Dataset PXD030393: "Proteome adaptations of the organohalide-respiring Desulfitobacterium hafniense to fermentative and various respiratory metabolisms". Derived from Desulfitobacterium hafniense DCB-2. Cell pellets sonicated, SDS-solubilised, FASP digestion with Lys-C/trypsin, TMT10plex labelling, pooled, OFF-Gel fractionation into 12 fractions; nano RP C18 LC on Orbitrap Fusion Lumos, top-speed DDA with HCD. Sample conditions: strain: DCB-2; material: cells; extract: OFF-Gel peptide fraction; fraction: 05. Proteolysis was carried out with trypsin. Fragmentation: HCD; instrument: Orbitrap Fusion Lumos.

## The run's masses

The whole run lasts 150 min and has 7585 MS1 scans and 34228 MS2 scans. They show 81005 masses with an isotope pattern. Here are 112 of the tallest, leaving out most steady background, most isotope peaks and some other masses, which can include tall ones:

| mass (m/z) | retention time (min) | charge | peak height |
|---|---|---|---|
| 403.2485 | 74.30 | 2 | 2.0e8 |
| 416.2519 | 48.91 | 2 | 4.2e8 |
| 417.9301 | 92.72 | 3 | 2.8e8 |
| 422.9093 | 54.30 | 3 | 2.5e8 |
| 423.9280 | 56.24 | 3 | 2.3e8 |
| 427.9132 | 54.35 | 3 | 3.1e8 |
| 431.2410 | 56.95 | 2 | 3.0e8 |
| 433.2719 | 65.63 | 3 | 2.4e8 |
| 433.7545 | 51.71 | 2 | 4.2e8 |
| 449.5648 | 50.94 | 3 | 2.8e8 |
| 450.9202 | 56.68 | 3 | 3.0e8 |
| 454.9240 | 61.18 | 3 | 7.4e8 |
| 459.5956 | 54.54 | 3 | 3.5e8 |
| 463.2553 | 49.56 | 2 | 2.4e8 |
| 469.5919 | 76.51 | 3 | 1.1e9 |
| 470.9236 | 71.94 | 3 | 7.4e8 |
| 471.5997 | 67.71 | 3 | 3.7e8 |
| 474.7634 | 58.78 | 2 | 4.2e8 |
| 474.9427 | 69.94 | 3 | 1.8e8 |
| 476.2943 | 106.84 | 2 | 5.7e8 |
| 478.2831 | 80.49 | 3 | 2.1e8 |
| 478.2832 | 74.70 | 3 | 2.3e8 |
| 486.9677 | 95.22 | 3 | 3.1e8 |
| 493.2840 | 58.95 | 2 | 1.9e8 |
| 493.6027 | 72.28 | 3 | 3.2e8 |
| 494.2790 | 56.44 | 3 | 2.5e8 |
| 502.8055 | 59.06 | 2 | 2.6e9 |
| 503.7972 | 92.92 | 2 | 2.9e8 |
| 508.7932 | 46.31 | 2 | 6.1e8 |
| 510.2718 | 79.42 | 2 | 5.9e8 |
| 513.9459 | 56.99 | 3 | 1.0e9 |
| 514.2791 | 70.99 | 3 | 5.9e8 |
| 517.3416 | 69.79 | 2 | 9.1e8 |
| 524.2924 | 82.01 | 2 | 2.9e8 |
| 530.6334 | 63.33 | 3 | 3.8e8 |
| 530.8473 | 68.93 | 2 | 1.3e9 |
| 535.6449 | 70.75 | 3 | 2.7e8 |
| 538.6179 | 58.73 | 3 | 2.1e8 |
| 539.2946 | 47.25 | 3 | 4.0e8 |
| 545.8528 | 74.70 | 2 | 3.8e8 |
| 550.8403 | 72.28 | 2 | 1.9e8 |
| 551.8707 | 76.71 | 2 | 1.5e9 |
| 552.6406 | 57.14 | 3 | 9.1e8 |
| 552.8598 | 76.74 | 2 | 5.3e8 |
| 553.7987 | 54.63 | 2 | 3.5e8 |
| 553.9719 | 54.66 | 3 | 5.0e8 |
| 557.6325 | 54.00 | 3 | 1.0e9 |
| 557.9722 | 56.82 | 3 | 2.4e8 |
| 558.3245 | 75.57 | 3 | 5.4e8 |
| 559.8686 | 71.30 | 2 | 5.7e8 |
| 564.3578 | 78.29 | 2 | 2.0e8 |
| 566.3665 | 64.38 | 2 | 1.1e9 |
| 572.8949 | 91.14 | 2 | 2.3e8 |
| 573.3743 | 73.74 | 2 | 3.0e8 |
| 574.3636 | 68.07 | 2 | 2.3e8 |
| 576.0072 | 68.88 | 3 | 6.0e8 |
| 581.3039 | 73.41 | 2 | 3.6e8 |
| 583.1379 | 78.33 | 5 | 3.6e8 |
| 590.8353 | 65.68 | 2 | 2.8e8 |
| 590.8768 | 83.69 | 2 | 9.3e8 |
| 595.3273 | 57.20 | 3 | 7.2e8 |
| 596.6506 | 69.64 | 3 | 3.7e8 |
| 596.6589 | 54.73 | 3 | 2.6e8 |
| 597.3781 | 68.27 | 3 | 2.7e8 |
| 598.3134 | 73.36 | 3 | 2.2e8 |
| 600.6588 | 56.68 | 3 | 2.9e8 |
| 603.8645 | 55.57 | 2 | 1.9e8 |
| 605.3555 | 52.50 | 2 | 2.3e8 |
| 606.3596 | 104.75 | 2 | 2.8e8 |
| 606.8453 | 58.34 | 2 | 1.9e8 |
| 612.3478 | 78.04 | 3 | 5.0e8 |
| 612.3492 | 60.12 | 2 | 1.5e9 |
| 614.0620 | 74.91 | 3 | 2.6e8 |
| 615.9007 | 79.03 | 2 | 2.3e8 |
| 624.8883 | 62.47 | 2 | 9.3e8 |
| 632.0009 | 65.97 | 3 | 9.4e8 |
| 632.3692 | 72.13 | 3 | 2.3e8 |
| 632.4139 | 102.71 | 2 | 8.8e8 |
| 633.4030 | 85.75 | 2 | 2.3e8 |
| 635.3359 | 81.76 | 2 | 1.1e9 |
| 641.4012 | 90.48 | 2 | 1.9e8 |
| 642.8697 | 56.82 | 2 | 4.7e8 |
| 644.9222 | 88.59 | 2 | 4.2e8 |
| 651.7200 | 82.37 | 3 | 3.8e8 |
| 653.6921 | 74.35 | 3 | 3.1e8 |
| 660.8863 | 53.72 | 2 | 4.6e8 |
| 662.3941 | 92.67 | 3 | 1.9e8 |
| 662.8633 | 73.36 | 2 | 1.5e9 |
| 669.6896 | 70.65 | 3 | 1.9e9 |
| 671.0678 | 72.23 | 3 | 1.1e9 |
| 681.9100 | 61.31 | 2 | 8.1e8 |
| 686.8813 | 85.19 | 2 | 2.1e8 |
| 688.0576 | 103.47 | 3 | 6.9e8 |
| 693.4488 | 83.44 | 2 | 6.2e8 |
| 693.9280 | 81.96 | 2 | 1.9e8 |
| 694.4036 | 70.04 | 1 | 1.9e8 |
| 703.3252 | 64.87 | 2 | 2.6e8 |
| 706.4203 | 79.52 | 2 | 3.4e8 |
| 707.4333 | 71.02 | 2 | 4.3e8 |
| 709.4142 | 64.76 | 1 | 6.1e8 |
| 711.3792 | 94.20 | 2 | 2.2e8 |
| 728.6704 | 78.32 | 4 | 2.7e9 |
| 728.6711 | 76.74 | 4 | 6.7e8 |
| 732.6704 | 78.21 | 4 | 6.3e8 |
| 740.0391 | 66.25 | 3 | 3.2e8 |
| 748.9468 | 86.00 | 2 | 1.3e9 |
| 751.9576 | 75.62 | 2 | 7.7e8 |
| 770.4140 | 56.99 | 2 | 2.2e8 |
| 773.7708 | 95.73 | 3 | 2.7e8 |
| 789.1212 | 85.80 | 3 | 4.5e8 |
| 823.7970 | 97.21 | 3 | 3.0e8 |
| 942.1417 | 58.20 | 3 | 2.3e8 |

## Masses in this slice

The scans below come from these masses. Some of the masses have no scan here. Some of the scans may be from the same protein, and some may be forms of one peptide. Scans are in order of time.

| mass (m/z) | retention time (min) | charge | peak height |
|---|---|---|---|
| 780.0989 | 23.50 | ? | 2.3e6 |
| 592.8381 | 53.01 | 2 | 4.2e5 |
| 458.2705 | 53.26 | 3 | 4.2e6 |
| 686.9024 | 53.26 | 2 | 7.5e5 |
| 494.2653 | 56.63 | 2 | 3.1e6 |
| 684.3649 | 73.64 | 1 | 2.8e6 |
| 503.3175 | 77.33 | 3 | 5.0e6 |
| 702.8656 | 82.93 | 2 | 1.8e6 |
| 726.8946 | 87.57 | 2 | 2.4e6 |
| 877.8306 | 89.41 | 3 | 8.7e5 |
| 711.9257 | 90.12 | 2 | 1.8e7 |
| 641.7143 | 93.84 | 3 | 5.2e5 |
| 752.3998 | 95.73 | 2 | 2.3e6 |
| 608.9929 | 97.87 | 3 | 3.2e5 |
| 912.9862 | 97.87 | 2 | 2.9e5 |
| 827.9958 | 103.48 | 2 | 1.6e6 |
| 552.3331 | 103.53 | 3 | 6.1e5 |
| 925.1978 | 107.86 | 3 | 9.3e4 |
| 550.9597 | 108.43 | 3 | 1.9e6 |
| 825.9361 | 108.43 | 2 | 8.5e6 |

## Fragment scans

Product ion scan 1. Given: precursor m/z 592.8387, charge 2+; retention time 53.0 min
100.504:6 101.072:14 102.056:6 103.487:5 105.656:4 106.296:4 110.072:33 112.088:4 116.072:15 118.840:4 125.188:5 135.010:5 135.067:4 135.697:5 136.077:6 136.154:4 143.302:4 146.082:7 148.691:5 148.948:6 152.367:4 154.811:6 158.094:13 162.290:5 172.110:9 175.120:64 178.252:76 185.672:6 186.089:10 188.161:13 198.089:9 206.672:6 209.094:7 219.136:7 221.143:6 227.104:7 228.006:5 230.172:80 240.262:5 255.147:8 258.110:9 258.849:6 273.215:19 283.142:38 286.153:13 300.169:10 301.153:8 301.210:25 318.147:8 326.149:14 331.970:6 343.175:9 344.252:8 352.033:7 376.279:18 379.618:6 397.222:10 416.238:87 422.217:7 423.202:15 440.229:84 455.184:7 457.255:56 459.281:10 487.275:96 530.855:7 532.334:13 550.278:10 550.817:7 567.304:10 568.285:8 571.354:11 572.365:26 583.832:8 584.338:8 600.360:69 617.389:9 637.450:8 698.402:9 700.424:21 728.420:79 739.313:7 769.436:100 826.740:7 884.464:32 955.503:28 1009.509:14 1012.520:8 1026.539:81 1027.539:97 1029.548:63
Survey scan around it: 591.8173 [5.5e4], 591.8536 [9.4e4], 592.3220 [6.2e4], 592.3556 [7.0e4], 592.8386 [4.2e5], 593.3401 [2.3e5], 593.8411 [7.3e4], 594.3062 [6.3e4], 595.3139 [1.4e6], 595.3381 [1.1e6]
Labelled peaks:
y1 +R: 175.12
y4 +PGQ: 457.26
y6 +IQ: 698.40
y7 +A: 769.44
y8 +D: 884.46
b1 +(+229.16)-A: 301.21
b2 +D: 416.24
b3 +A: 487.28
b4 +I: 600.36
b5 +Q: 728.42
y1-NH3: 158.09
y2-NH3: 286.15
y3-NH3: 343.18
y4-NH3: 440.23
y5-NH3: 568.29
a1: 273.22
a3: 459.28
a4: 572.37
a5: 700.42
precursor-H2O++: 583.83
internal GQ: 186.09
internal QPG: 283.14
Q immonium: 101.07
R-NH3 immonium: 112.09
whole tag: 230.17
precursor-H2O++ 13C: 584.34
What it could be:
1. (+229.16)-ADAIQPGQR | confident

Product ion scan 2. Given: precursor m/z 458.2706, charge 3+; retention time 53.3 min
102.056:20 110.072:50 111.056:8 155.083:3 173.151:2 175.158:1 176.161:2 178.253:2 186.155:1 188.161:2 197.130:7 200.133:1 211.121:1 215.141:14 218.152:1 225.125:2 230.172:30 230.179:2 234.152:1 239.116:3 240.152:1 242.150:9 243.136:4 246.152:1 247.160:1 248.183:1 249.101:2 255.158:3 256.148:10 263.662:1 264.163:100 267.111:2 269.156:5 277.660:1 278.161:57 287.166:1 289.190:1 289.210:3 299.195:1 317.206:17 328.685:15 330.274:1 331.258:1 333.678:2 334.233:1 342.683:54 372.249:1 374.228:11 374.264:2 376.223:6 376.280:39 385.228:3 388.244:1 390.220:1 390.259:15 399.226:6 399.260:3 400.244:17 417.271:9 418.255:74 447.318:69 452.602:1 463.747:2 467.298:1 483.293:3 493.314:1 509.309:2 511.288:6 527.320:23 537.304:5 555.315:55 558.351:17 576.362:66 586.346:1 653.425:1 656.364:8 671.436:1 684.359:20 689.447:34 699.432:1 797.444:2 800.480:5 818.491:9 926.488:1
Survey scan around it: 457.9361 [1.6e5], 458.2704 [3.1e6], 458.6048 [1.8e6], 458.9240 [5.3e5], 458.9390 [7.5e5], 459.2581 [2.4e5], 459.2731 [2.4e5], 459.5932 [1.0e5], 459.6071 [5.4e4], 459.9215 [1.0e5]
Labelled peaks:
y1 +K(+229.16): 376.28
y2 +A: 447.32
y3 +E: 576.36
y4 +L: 689.45
y5 +E: 818.49
b1 +(+229.16)-S: 317.21
b2 +T: 418.26
b3 +H: 555.32
b3++: 278.16
b4 +E: 684.36
b4++: 342.68
b5 +L: 797.44
b5++: 399.23
b6 +E: 926.49
b6++: 463.75
y3-H2O: 558.35
y4-H2O: 671.44
y5-H2O: 800.48
b2-H2O: 400.24
b3-H2O: 537.30
b3-H2O++: 269.16
b4-H2O++: 333.68
b5-H2O++: 390.22
a1: 289.21
a2: 390.26
a3: 527.32
a4: 656.36
internal TH-CO: 211.12
internal EL-CO: 215.14
internal EL-H2O: 225.13
internal TH: 239.12
internal EL: 243.14
internal HE-H2O: 249.10
internal HE: 267.11
E immonium: 102.06
H immonium: 110.07
whole tag: 230.17
What it could be:
1. (+229.16)-STHELEAK(+229.16) | confident

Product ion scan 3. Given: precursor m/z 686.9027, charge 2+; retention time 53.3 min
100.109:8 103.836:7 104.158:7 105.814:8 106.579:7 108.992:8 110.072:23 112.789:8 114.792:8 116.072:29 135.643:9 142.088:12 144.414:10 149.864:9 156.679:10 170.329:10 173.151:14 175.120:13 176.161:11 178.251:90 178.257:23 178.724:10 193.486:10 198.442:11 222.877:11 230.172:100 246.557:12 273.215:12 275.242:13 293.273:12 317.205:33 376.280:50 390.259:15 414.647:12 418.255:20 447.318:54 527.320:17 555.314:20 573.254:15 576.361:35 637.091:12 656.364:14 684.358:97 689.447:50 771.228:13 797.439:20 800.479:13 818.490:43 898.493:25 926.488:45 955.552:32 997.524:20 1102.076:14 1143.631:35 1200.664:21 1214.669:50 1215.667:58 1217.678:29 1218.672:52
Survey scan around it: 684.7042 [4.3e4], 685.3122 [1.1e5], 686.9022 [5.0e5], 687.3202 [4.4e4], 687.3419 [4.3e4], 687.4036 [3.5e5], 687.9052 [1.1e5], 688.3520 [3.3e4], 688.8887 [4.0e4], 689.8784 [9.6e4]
Same neutral mass as scan 2, at another charge and at about the same time. The peaks in common include scan 2's b4, b5, b6, y1, y2, y3, y4 and y5.
Labelled peaks:
y1 +K(+229.16): 376.28
y2 +A: 447.32
y3 +E: 576.36
y4 +L: 689.45
y5 +E: 818.49
y6 +H: 955.55
b1 +(+229.16)-S: 317.21
b2 +T: 418.26
b3 +H: 555.31
b4 +E: 684.36
b5 +L: 797.44
b6 +E: 926.49
b7 +A: 997.52
y5-H2O: 800.48
a2: 390.26
a3: 527.32
a4: 656.36
a6: 898.49
H immonium: 110.07
whole tag: 230.17
What it could be:
1. (+229.16)-STHELEAK(+229.16) | confident

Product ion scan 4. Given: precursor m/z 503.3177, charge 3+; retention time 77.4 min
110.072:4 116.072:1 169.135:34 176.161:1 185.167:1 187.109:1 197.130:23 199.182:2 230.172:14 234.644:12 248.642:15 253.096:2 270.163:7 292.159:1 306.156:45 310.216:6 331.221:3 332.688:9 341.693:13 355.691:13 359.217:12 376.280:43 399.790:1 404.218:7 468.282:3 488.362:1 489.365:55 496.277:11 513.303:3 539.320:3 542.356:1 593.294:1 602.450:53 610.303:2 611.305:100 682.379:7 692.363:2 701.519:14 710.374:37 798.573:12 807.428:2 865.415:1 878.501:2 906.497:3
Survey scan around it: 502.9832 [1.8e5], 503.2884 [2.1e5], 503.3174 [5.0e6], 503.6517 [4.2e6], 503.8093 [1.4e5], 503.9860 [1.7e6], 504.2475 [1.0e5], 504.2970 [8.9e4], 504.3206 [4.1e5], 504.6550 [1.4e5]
Labelled peaks:
y1 +K(+229.16): 376.28
y2 +I: 489.37
y3 +I: 602.45
y4 +V: 701.52
y5 +P: 798.57
y5++: 399.79
b1 +(+229.16)-E: 359.22
b2 +H: 496.28
b2++: 248.64
b3 +N(+0.98): 611.31
b3++: 306.16
b4 +V: 710.37
b4++: 355.69
b5 +P: 807.43
b5++: 404.22
b6 +V: 906.50
b3-H2O: 593.29
b4-H2O: 692.36
a1: 331.22
a2: 468.28
a4: 682.38
a6: 878.50
internal VP-CO: 169.14
internal VP: 197.13
internal HN(+0.98): 253.10
internal PVI: 310.22
H immonium: 110.07
whole tag: 230.17
What it could be:
1. (+229.16)-EHN(+0.98)VPVIIK(+229.16) | confident

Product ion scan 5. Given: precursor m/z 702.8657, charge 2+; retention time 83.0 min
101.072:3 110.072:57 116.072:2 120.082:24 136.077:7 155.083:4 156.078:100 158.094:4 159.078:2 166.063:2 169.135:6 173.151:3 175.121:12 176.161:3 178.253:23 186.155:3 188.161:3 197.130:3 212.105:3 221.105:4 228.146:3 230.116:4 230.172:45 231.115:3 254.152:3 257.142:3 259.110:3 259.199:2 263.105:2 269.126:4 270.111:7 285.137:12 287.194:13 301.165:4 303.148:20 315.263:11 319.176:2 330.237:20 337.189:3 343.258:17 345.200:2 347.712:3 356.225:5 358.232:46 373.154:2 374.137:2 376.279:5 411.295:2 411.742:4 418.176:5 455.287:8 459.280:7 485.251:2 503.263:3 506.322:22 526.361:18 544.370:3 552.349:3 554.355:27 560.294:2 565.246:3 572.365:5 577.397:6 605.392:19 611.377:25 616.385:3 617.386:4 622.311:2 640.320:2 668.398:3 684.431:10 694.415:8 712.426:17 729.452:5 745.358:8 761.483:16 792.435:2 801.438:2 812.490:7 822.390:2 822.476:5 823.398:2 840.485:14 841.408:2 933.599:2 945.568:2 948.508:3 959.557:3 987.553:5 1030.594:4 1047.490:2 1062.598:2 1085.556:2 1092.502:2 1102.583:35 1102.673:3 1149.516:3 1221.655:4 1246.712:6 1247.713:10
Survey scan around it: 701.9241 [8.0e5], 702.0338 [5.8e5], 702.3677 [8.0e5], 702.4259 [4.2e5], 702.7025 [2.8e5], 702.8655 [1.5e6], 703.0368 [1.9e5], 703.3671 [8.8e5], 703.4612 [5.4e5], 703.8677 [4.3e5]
Labelled peaks:
y1 +H: 156.08
y2 +F: 303.15
y3 +D: 418.18
y4 +F: 565.25
y9: 1047.49
b1 +(+229.16)-G: 287.19
b2 +A: 358.23
b3 +P: 455.29
b4 +V: 554.36
b5 +G: 611.38
b6 +T: 712.43
b7 +Q: 840.49
b8 +F: 987.55
b9 +D: 1102.58
y2-H2O: 285.14
b6-H2O: 694.42
b7-H2O: 822.48
b9-NH3: 1085.56
a1: 259.20
a2: 330.24
a4: 526.36
a6: 684.43
a7: 812.49
a8: 959.56
internal GT: 159.08
internal PV-CO: 169.14
internal PV: 197.13
internal TQ-H2O: 212.11
internal TQ: 230.12
internal PVG: 254.15
internal FD: 263.11
Q immonium: 101.07
H immonium: 110.07
F immonium: 120.08
whole tag: 230.17
What it could be:
1. (+229.16)-GAPVGTQFDFH | confident

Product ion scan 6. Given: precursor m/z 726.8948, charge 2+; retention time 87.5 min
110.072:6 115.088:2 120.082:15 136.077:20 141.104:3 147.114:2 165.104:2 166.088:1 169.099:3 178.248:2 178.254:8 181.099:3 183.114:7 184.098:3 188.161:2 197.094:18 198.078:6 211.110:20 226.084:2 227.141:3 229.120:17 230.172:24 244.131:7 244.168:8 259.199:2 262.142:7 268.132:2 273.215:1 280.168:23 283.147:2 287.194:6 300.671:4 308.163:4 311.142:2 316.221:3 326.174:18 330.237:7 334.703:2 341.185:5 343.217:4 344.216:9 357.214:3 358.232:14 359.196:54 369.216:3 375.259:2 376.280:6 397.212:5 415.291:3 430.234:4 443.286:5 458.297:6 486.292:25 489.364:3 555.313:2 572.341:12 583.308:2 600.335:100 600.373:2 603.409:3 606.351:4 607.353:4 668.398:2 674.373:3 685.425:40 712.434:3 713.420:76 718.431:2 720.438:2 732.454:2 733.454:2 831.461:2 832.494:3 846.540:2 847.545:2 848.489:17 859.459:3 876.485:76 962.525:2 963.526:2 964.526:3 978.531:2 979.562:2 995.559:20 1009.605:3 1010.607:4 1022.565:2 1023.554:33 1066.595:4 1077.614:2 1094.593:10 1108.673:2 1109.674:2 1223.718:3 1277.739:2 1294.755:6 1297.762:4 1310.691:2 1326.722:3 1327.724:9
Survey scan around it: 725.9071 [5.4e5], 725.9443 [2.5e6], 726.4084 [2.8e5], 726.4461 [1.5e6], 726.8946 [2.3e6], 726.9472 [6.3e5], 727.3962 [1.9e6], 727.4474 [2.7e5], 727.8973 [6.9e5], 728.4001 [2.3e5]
Labelled peaks: none
What it could be: unassigned

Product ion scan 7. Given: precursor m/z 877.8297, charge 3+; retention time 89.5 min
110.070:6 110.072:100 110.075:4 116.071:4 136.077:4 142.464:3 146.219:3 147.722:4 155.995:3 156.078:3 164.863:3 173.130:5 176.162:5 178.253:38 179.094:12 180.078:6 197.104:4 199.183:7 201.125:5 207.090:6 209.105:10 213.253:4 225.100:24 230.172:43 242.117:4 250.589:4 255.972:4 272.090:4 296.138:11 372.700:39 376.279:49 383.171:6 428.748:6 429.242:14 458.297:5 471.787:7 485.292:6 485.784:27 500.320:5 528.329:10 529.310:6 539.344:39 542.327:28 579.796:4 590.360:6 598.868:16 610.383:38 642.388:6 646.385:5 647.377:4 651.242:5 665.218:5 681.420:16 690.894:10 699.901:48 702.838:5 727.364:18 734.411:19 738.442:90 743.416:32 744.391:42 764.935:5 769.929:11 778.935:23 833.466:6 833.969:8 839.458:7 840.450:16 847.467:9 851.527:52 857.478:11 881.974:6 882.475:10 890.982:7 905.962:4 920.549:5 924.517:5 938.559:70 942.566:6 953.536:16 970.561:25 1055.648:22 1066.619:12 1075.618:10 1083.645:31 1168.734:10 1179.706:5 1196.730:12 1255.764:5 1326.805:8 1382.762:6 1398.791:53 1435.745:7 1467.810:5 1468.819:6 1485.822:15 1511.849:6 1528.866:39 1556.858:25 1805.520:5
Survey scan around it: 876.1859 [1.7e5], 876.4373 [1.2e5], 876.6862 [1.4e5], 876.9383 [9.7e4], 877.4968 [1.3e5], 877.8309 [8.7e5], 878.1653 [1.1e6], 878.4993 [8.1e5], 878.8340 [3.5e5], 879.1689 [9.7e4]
Labelled peaks:
y1 +K(+229.16): 376.28
y2 +Y: 539.34
y3 +A: 610.38
y4 +A: 681.42
y5 +G: 738.44
y6 +I: 851.53
y7 +S: 938.56
y8 +H: 1075.62
y12: 1435.75
b2 +(+229.16)-NR: 500.32
b4 +ED: 744.39
b4++: 372.70
b5 +I: 857.48
b5++: 429.24
b6 +L: 970.56
b6++: 485.78
b7 +L: 1083.65
b7++: 542.33
b8 +I: 1196.73
b8++: 598.87
b9++ +S: 642.39
b10 +D: 1398.79
b10++: 699.90
b11 +S: 1485.82
b11++: 743.42
b12 +A: 1556.86
b12++: 778.94
b13++ +H: 847.47
b14++ +S: 890.98
y7-H2O: 920.55
y8-H2O++: 529.31
b4-NH3: 727.36
b5-H2O: 839.46
b5-NH3: 840.45
b6-NH3: 953.54
b7-NH3: 1066.62
b8-NH3: 1179.71
b8-NH3++: 590.36
b10-H2O++: 690.89
b11-H2O: 1467.81
b11-H2O++: 734.41
b12-H2O++: 769.93
b14-H2O++: 881.97
b14-NH3++: 882.48
a6: 942.57
a7: 1055.65
a8: 1168.73
a12: 1528.87
internal IS-CO: 173.13
internal HS-CO: 197.10
internal IS: 201.13
internal HS-H2O: 207.09
internal AH: 209.11
internal HS: 225.10
internal SAH: 296.14
internal SAHS: 383.17
H immonium: 110.07
Y immonium: 136.08
whole tag: 230.17
b11-H2O 13C: 1468.82
What it could be:
1. (+229.16)-NREDILLISDSAHSIGAAYK(+229.16) | confident

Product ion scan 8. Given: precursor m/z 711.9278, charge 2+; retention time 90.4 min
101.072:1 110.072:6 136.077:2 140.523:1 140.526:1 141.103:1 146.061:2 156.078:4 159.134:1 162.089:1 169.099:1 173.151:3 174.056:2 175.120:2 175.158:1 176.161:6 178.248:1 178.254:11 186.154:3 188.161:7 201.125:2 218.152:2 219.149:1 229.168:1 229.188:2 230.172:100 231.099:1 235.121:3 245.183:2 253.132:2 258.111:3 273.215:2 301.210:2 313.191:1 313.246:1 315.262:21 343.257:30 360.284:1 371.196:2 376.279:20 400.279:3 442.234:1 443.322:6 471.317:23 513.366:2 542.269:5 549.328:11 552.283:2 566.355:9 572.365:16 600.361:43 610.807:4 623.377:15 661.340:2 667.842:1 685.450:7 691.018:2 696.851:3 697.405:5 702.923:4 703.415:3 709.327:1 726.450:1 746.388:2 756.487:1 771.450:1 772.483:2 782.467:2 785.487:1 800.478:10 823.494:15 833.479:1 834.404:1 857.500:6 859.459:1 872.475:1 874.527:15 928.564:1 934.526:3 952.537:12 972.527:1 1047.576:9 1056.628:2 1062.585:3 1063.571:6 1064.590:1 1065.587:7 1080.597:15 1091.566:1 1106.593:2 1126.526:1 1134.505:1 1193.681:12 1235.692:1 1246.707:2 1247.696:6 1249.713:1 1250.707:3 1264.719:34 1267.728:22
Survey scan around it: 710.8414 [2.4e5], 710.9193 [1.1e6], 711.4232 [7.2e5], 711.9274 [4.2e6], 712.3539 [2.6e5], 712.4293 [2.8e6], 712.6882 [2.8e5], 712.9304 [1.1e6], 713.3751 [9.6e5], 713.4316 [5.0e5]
Labelled peaks:
y1 +K(+229.16): 376.28
y2 +W(+3.99): 566.36
y3 +G: 623.38
y5 +IS: 823.49
y6 +E: 952.54
y7 +Q: 1080.60
b1 +(+229.16)-L: 343.26
b2 +Q: 471.32
b3 +E: 600.36
b5 +IS: 800.48
b6 +G: 857.50
b7 +W(+3.99): 1047.58
y2-NH3: 549.33
y6-H2O: 934.53
y7-H2O: 1062.59
y7-NH3: 1063.57
b5-H2O: 782.47
a1: 315.26
a2: 443.32
a3: 572.37
a5: 772.48
precursor-H2O++: 702.92
precursor-NH3++: 703.42
internal IS: 201.13
internal QE: 258.11
internal QEI: 371.20
Q immonium: 101.07
whole tag: 230.17
What it could be:
1. (+229.16)-LQEISGW(+3.99)K(+229.16) | probable

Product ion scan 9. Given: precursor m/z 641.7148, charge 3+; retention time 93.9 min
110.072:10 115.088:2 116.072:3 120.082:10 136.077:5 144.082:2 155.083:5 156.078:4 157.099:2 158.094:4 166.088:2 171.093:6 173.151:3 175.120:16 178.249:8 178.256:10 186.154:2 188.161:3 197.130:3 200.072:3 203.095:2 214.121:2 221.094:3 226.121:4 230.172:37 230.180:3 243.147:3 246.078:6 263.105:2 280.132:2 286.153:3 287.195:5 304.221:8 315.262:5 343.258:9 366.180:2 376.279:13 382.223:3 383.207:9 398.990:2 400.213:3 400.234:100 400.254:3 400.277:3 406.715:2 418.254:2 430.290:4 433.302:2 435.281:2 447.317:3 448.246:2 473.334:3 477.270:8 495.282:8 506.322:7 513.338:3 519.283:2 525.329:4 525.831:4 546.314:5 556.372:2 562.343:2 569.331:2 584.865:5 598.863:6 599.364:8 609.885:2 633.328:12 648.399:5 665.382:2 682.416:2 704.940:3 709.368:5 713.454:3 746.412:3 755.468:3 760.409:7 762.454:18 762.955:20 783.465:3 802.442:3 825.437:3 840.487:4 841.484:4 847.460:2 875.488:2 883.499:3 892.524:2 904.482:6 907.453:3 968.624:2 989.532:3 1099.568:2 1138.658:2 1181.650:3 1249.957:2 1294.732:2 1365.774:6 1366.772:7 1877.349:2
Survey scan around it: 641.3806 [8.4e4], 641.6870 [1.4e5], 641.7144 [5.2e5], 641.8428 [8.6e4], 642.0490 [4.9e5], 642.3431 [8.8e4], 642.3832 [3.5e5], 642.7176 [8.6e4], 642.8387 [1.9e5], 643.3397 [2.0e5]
Labelled peaks:
y1 +R: 175.12
y4 +PGA: 400.23
b1 +(+229.16)-L: 343.26
b2 +G: 400.28
b5++ +YK(+229.16)E: 525.33
b6++ +F: 598.86
b7++ +V: 648.40
b8++ +L: 704.94
b9++ +D: 762.45
y1-NH3: 158.09
y3-NH3: 286.15
y4-H2O: 382.22
y4-NH3: 383.21
a1: 315.26
internal PGA: 226.12
F immonium: 120.08
Y immonium: 136.08
whole tag: 230.17
b5++ 13C: 525.83
b6++ 13C: 599.36
b9++ 13C: 762.96
What it could be:
1. (+229.16)-LGYK(+229.16)EFVLDPGAR | confident

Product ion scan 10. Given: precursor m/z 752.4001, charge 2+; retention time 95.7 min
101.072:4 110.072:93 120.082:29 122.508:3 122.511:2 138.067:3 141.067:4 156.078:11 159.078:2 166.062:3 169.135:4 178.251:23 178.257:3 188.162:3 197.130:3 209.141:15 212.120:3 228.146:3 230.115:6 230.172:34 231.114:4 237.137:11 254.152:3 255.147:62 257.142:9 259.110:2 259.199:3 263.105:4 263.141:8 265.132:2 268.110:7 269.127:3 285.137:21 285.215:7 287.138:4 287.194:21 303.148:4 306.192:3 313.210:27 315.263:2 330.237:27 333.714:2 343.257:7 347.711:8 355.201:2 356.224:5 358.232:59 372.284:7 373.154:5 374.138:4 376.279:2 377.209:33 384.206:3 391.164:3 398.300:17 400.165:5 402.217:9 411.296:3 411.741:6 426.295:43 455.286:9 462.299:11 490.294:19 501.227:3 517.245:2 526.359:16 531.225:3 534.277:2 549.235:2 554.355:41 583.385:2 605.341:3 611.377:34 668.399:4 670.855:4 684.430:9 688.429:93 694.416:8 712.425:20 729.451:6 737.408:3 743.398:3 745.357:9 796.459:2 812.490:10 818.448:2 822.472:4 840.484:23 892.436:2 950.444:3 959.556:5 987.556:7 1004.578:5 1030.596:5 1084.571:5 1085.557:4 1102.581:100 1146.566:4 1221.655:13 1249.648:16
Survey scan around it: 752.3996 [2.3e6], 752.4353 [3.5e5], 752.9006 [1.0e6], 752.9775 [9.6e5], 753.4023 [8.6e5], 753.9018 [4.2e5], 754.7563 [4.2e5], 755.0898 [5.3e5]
Against scan 5, the neutral mass is about 99.07 Da heavier. Recurring here: scan 5's b2, b3, b4, b5, b6, b7, b8 and b9. Moved by the same mass: scan 5's y1 to 255.15 (y2 here), y2 to 402.22 (y3 here), y3 to 517.25 (y4 here), y9 to 1146.57 (y10 here).
Labelled peaks:
y2 +HV: 255.15
y3 +F: 402.22
y4 +D: 517.25
y8: 950.44
y10 +PV: 1146.57
b1 +(+229.16)-G: 287.19
b2 +A: 358.23
b3 +P: 455.29
b4 +V: 554.36
b5 +G: 611.38
b6 +T: 712.43
b7 +Q: 840.48
b8 +F: 987.56
b9 +D: 1102.58
b10 +F: 1249.65
y2-H2O: 237.14
y3-H2O: 384.21
b6-H2O: 694.42
b7-H2O: 822.47
b9-H2O: 1084.57
b9-NH3: 1085.56
a1: 259.20
a2: 330.24
a4: 526.36
a5: 583.39
a6: 684.43
a7: 812.49
a8: 959.56
a10: 1221.66
precursor-H2O++: 743.40
internal GT-H2O: 141.07
internal GT: 159.08
internal PV-CO: 169.14
internal PV: 197.13
internal TQ: 230.12
internal PVG: 254.15
internal FH-CO: 257.14
internal FD: 263.11
internal GTQ-H2O: 269.13
internal FH: 285.14
internal GTQ: 287.14
internal PVGT: 355.20
internal QFD: 391.16
internal DFH: 400.17
Q immonium: 101.07
H immonium: 110.07
F immonium: 120.08
whole tag: 230.17
What it could be:
1. (+229.16)-GAPVGTQFDFHV | confident

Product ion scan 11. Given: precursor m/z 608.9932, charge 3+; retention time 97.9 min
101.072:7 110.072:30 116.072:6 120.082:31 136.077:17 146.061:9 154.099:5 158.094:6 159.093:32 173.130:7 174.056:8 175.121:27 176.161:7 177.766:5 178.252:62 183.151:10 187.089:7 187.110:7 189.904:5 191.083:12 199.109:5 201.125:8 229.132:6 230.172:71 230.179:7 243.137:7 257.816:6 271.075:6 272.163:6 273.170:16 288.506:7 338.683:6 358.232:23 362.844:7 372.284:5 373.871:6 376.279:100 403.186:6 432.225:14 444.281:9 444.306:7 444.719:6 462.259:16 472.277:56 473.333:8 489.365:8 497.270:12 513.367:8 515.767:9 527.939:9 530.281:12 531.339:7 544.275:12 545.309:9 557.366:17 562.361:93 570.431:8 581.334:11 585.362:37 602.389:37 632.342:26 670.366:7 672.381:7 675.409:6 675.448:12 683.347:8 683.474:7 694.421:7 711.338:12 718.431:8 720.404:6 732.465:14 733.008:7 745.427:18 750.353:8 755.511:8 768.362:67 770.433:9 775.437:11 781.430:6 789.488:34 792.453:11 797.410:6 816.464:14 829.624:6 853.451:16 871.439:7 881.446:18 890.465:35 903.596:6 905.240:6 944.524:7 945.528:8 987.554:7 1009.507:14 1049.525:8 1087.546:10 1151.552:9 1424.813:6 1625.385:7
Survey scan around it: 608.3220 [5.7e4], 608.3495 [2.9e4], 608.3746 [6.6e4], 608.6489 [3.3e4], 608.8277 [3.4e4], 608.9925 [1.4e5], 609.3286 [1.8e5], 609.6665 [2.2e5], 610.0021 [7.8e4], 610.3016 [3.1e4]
Labelled peaks:
y1 +R: 175.12
y4 +AAD: 432.23
y5 +L: 545.31
y6 +S: 632.34
y7 +I: 745.43
y8 +A: 816.46
y9 +Q: 944.52
b4: 711.34
b5 +G: 768.36
b6 +L: 881.45
b7 +Q: 1009.51
y1-NH3: 158.09
b5-H2O: 750.35
a4: 683.35
a6: 853.45
Q immonium: 101.07
F immonium: 120.08
whole tag: 230.17
y9 13C: 945.53
What it could be:
1. (+229.16)-FC(+57.02)SSGLQAISLAADR | confident

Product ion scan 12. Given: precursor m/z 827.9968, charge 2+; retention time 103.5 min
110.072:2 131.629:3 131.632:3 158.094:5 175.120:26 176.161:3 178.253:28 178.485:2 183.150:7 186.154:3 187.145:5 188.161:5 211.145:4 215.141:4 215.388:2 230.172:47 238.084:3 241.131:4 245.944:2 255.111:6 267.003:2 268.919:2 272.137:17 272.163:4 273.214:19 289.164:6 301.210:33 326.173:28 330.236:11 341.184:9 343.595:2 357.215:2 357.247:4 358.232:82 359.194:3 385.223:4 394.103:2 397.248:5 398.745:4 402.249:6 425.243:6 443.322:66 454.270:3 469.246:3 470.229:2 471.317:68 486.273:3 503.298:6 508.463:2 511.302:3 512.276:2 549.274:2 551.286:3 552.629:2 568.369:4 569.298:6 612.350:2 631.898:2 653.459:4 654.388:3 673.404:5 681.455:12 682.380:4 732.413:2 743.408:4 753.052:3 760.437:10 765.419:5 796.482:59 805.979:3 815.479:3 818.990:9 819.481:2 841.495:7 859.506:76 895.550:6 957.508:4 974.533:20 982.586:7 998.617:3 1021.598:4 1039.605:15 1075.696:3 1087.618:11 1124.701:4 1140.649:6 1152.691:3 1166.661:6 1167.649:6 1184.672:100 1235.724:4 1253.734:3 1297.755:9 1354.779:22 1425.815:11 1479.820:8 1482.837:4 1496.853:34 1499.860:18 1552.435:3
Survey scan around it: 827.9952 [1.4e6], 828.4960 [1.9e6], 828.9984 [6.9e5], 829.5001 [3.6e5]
Labelled peaks:
y1 +R: 175.12
y2 +N: 289.16
y3 +I: 402.25
y4 +T: 503.30
y6 +GL: 673.40
y7 +S: 760.44
y8 +V: 859.51
y9 +D: 974.53
y10 +I: 1087.62
y11 +P: 1184.67
y12 +L: 1297.76
y13 +G: 1354.78
b1 +(+229.16)-A: 301.21
b2 +G: 358.23
b3 +L: 471.32
b4 +P: 568.37
b5 +I: 681.46
b6 +D: 796.48
b7 +V: 895.55
b8 +S: 982.59
b9 +G: 1039.61
b10 +L: 1152.69
b11 +T: 1253.73
y1-NH3: 158.09
y2-NH3: 272.14
y3-NH3: 385.22
y4-NH3: 486.27
y7-NH3: 743.41
y8-H2O: 841.50
y9-NH3: 957.51
y11-H2O: 1166.66
y11-NH3: 1167.65
b9-H2O: 1021.60
b11-H2O: 1235.72
a1: 273.21
a2: 330.24
a3: 443.32
a5: 653.46
a10: 1124.70
precursor-H2O++: 818.99
precursor-NH3++: 819.48
internal LP-CO: 183.15
internal LT-CO: 187.15
internal LP: 211.15
internal LT: 215.14
internal GLT: 272.16
internal PID: 326.17
internal VSGL: 357.22
internal SGLT: 359.19
internal PIDV: 425.24
internal PIDVS: 512.28
internal PIDVSG: 569.30
whole tag: 230.17
What it could be:
1. (+229.16)-AGLPIDVSGLTINR | confident

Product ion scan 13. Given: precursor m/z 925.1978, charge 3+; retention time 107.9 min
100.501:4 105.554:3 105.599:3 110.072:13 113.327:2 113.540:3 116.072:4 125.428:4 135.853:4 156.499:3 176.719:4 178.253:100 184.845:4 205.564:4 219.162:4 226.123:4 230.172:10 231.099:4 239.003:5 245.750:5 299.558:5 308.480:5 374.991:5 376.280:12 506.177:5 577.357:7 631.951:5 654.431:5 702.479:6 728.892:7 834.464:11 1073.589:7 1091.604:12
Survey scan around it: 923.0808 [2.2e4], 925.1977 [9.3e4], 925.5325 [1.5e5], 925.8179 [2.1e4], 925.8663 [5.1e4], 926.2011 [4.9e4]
Labelled peaks:
y1 +K(+229.16): 376.28
y4 +NVL: 702.48
b3 +(+229.16)-SLF: 577.36
b5 +EQ: 834.46
b8 +LGS: 1091.60
b11++ +VHE: 728.89
b8-H2O: 1073.59
H immonium: 110.07
whole tag: 230.17
What it could be:
1. (+229.16)-SLFEQLGSVHELNTSTVNVLK(+229.16) | probable

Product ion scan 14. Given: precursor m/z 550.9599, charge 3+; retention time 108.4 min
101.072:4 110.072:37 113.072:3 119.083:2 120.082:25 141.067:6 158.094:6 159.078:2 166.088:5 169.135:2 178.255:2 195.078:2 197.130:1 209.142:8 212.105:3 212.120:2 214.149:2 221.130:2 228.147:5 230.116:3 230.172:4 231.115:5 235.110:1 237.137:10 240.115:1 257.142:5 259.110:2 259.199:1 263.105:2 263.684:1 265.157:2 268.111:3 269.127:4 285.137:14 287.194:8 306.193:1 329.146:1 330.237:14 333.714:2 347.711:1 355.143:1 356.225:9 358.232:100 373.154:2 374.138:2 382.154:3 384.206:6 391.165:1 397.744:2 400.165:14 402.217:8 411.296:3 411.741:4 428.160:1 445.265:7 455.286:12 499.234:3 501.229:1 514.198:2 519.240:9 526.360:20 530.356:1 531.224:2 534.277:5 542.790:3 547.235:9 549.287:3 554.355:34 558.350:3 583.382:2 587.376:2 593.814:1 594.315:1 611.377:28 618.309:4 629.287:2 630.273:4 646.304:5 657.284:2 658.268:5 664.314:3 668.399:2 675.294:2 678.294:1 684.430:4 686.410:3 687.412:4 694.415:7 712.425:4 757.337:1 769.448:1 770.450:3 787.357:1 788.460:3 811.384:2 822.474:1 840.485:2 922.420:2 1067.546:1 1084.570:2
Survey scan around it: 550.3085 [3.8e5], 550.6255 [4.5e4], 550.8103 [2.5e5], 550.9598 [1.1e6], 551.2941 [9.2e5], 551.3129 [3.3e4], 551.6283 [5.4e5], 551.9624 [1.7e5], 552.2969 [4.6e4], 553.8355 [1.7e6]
Against scan 10, this peptide measures about 147.07 Da heavier. The peaks in common include scan 10's b1, b2, b3, b4, b5, b6 and b7. Shifted by that mass: that scan's y2 to 402.22 (y3 here), y3 to 549.29 (y4 here), y4 to 664.31 (y5 here).
Labelled peaks:
y1 +F: 166.09
y2 +V: 265.16
y3 +H: 402.22
y4 +F: 549.29
y5 +D: 664.31
y6 +F: 811.38
b1 +(+229.16)-G: 287.19
b2 +A: 358.23
b3 +P: 455.29
b4 +V: 554.36
b5 +G: 611.38
b6 +T: 712.43
b7 +Q: 840.49
y3-H2O: 384.21
y5-H2O: 646.30
y7-NH3: 922.42
b6-H2O: 694.42
b7-H2O: 822.47
b9-H2O: 1084.57
a1: 259.20
a2: 330.24
a4: 526.36
a5: 583.38
a6: 684.43
internal GT-H2O: 141.07
internal GT: 159.08
internal PV-CO: 169.14
internal PV: 197.13
internal HV-CO: 209.14
internal TQ-H2O: 212.11
internal TQ: 230.12
internal FD-CO: 235.11
internal HV: 237.14
internal FH-CO: 257.14
internal FD: 263.11
internal FH: 285.14
internal QFD: 391.17
internal DFH: 400.17
internal DFHV: 499.23
internal FDFH: 547.24
Q immonium: 101.07
H immonium: 110.07
F immonium: 120.08
whole tag: 230.17
What it could be:
1. (+229.16)-GAPVGTQFDFHVF | confident

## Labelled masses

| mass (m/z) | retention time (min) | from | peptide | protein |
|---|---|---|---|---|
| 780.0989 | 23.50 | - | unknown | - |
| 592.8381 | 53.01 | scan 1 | (+229.16)-ADAIQPGQR | apt |
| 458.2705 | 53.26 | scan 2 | (+229.16)-STHELEAK(+229.16) | Ppx/GppA phosphatase (B8FS03) |
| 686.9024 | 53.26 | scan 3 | (+229.16)-STHELEAK(+229.16) | Ppx/GppA phosphatase (B8FS03) |
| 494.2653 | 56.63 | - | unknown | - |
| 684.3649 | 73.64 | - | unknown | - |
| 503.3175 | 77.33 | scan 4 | (+229.16)-EHN(+0.98)VPVIIK(+229.16) | CO dehydrogenase/acetyl-CoA synthase delta subunit, TIM barrel (B8FXA1) |
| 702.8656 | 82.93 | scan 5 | (+229.16)-GAPVGTQFDFH | DegT/DnrJ/EryC1/StrS aminotransferase (B8FZM3) |
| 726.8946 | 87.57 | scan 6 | unknown | - |
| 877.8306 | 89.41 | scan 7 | (+229.16)-NREDILLISDSAHSIGAAYK(+229.16) | DegT/DnrJ/EryC1/StrS aminotransferase (B8FZM3) |
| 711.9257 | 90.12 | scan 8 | (+229.16)-LQEISGW(+3.99)K(+229.16) | CO dehydrogenase/acetyl-CoA synthase delta subunit, TIM barrel (B8FXA1) |
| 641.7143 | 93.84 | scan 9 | (+229.16)-LGYK(+229.16)EFVLDPGAR | CO dehydrogenase/acetyl-CoA synthase delta subunit, TIM barrel (B8FXA1) |
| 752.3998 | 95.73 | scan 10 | (+229.16)-GAPVGTQFDFHV | DegT/DnrJ/EryC1/StrS aminotransferase (B8FZM3) |
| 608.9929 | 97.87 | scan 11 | (+229.16)-FC(+57.02)SSGLQAISLAADR | Acetyl-CoA acetyltransferase (B8FWN4) |
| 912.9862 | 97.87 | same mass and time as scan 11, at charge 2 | (+229.16)-FC(+57.02)SSGLQAISLAADR | Acetyl-CoA acetyltransferase (B8FWN4) |
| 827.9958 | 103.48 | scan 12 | (+229.16)-AGLPIDVSGLTINR | Acetyl-CoA acetyltransferase (B8FWN4) |
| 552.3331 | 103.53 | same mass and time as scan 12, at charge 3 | (+229.16)-AGLPIDVSGLTINR | Acetyl-CoA acetyltransferase (B8FWN4) |
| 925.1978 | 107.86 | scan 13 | (+229.16)-SLFEQLGSVHELNTSTVNVLK(+229.16) | Ppx/GppA phosphatase (B8FS03) |
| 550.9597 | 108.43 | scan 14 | (+229.16)-GAPVGTQFDFHVF | DegT/DnrJ/EryC1/StrS aminotransferase (B8FZM3) |
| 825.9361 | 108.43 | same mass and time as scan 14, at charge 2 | (+229.16)-GAPVGTQFDFHVF | DegT/DnrJ/EryC1/StrS aminotransferase (B8FZM3) |

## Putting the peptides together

- Scans 2, 3 and 13: 2 peptides of Ppx/GppA phosphatase (Dhaf_2105, B8FS03). These scans cover residues 338-358 and 470-477 of its 497 residues.
- Scans 4, 8 and 9: 3 peptides of CO dehydrogenase/acetyl-CoA synthase delta subunit, TIM barrel (Dhaf_2796, B8FXA1). These scans cover residues 196-204, 221-233 and 415-422 of its 440 residues.
- Scans 5, 7, 10 and 14: 4 peptides of DegT/DnrJ/EryC1/StrS aminotransferase (Dhaf_1037, B8FZM3). These scans cover residues 149-181 of its 389 residues.
- Scans 11 and 12: 2 peptides of Acetyl-CoA acetyltransferase (Dhaf_4531, B8FWN4). These scans cover residues 76-104 of its 384 residues.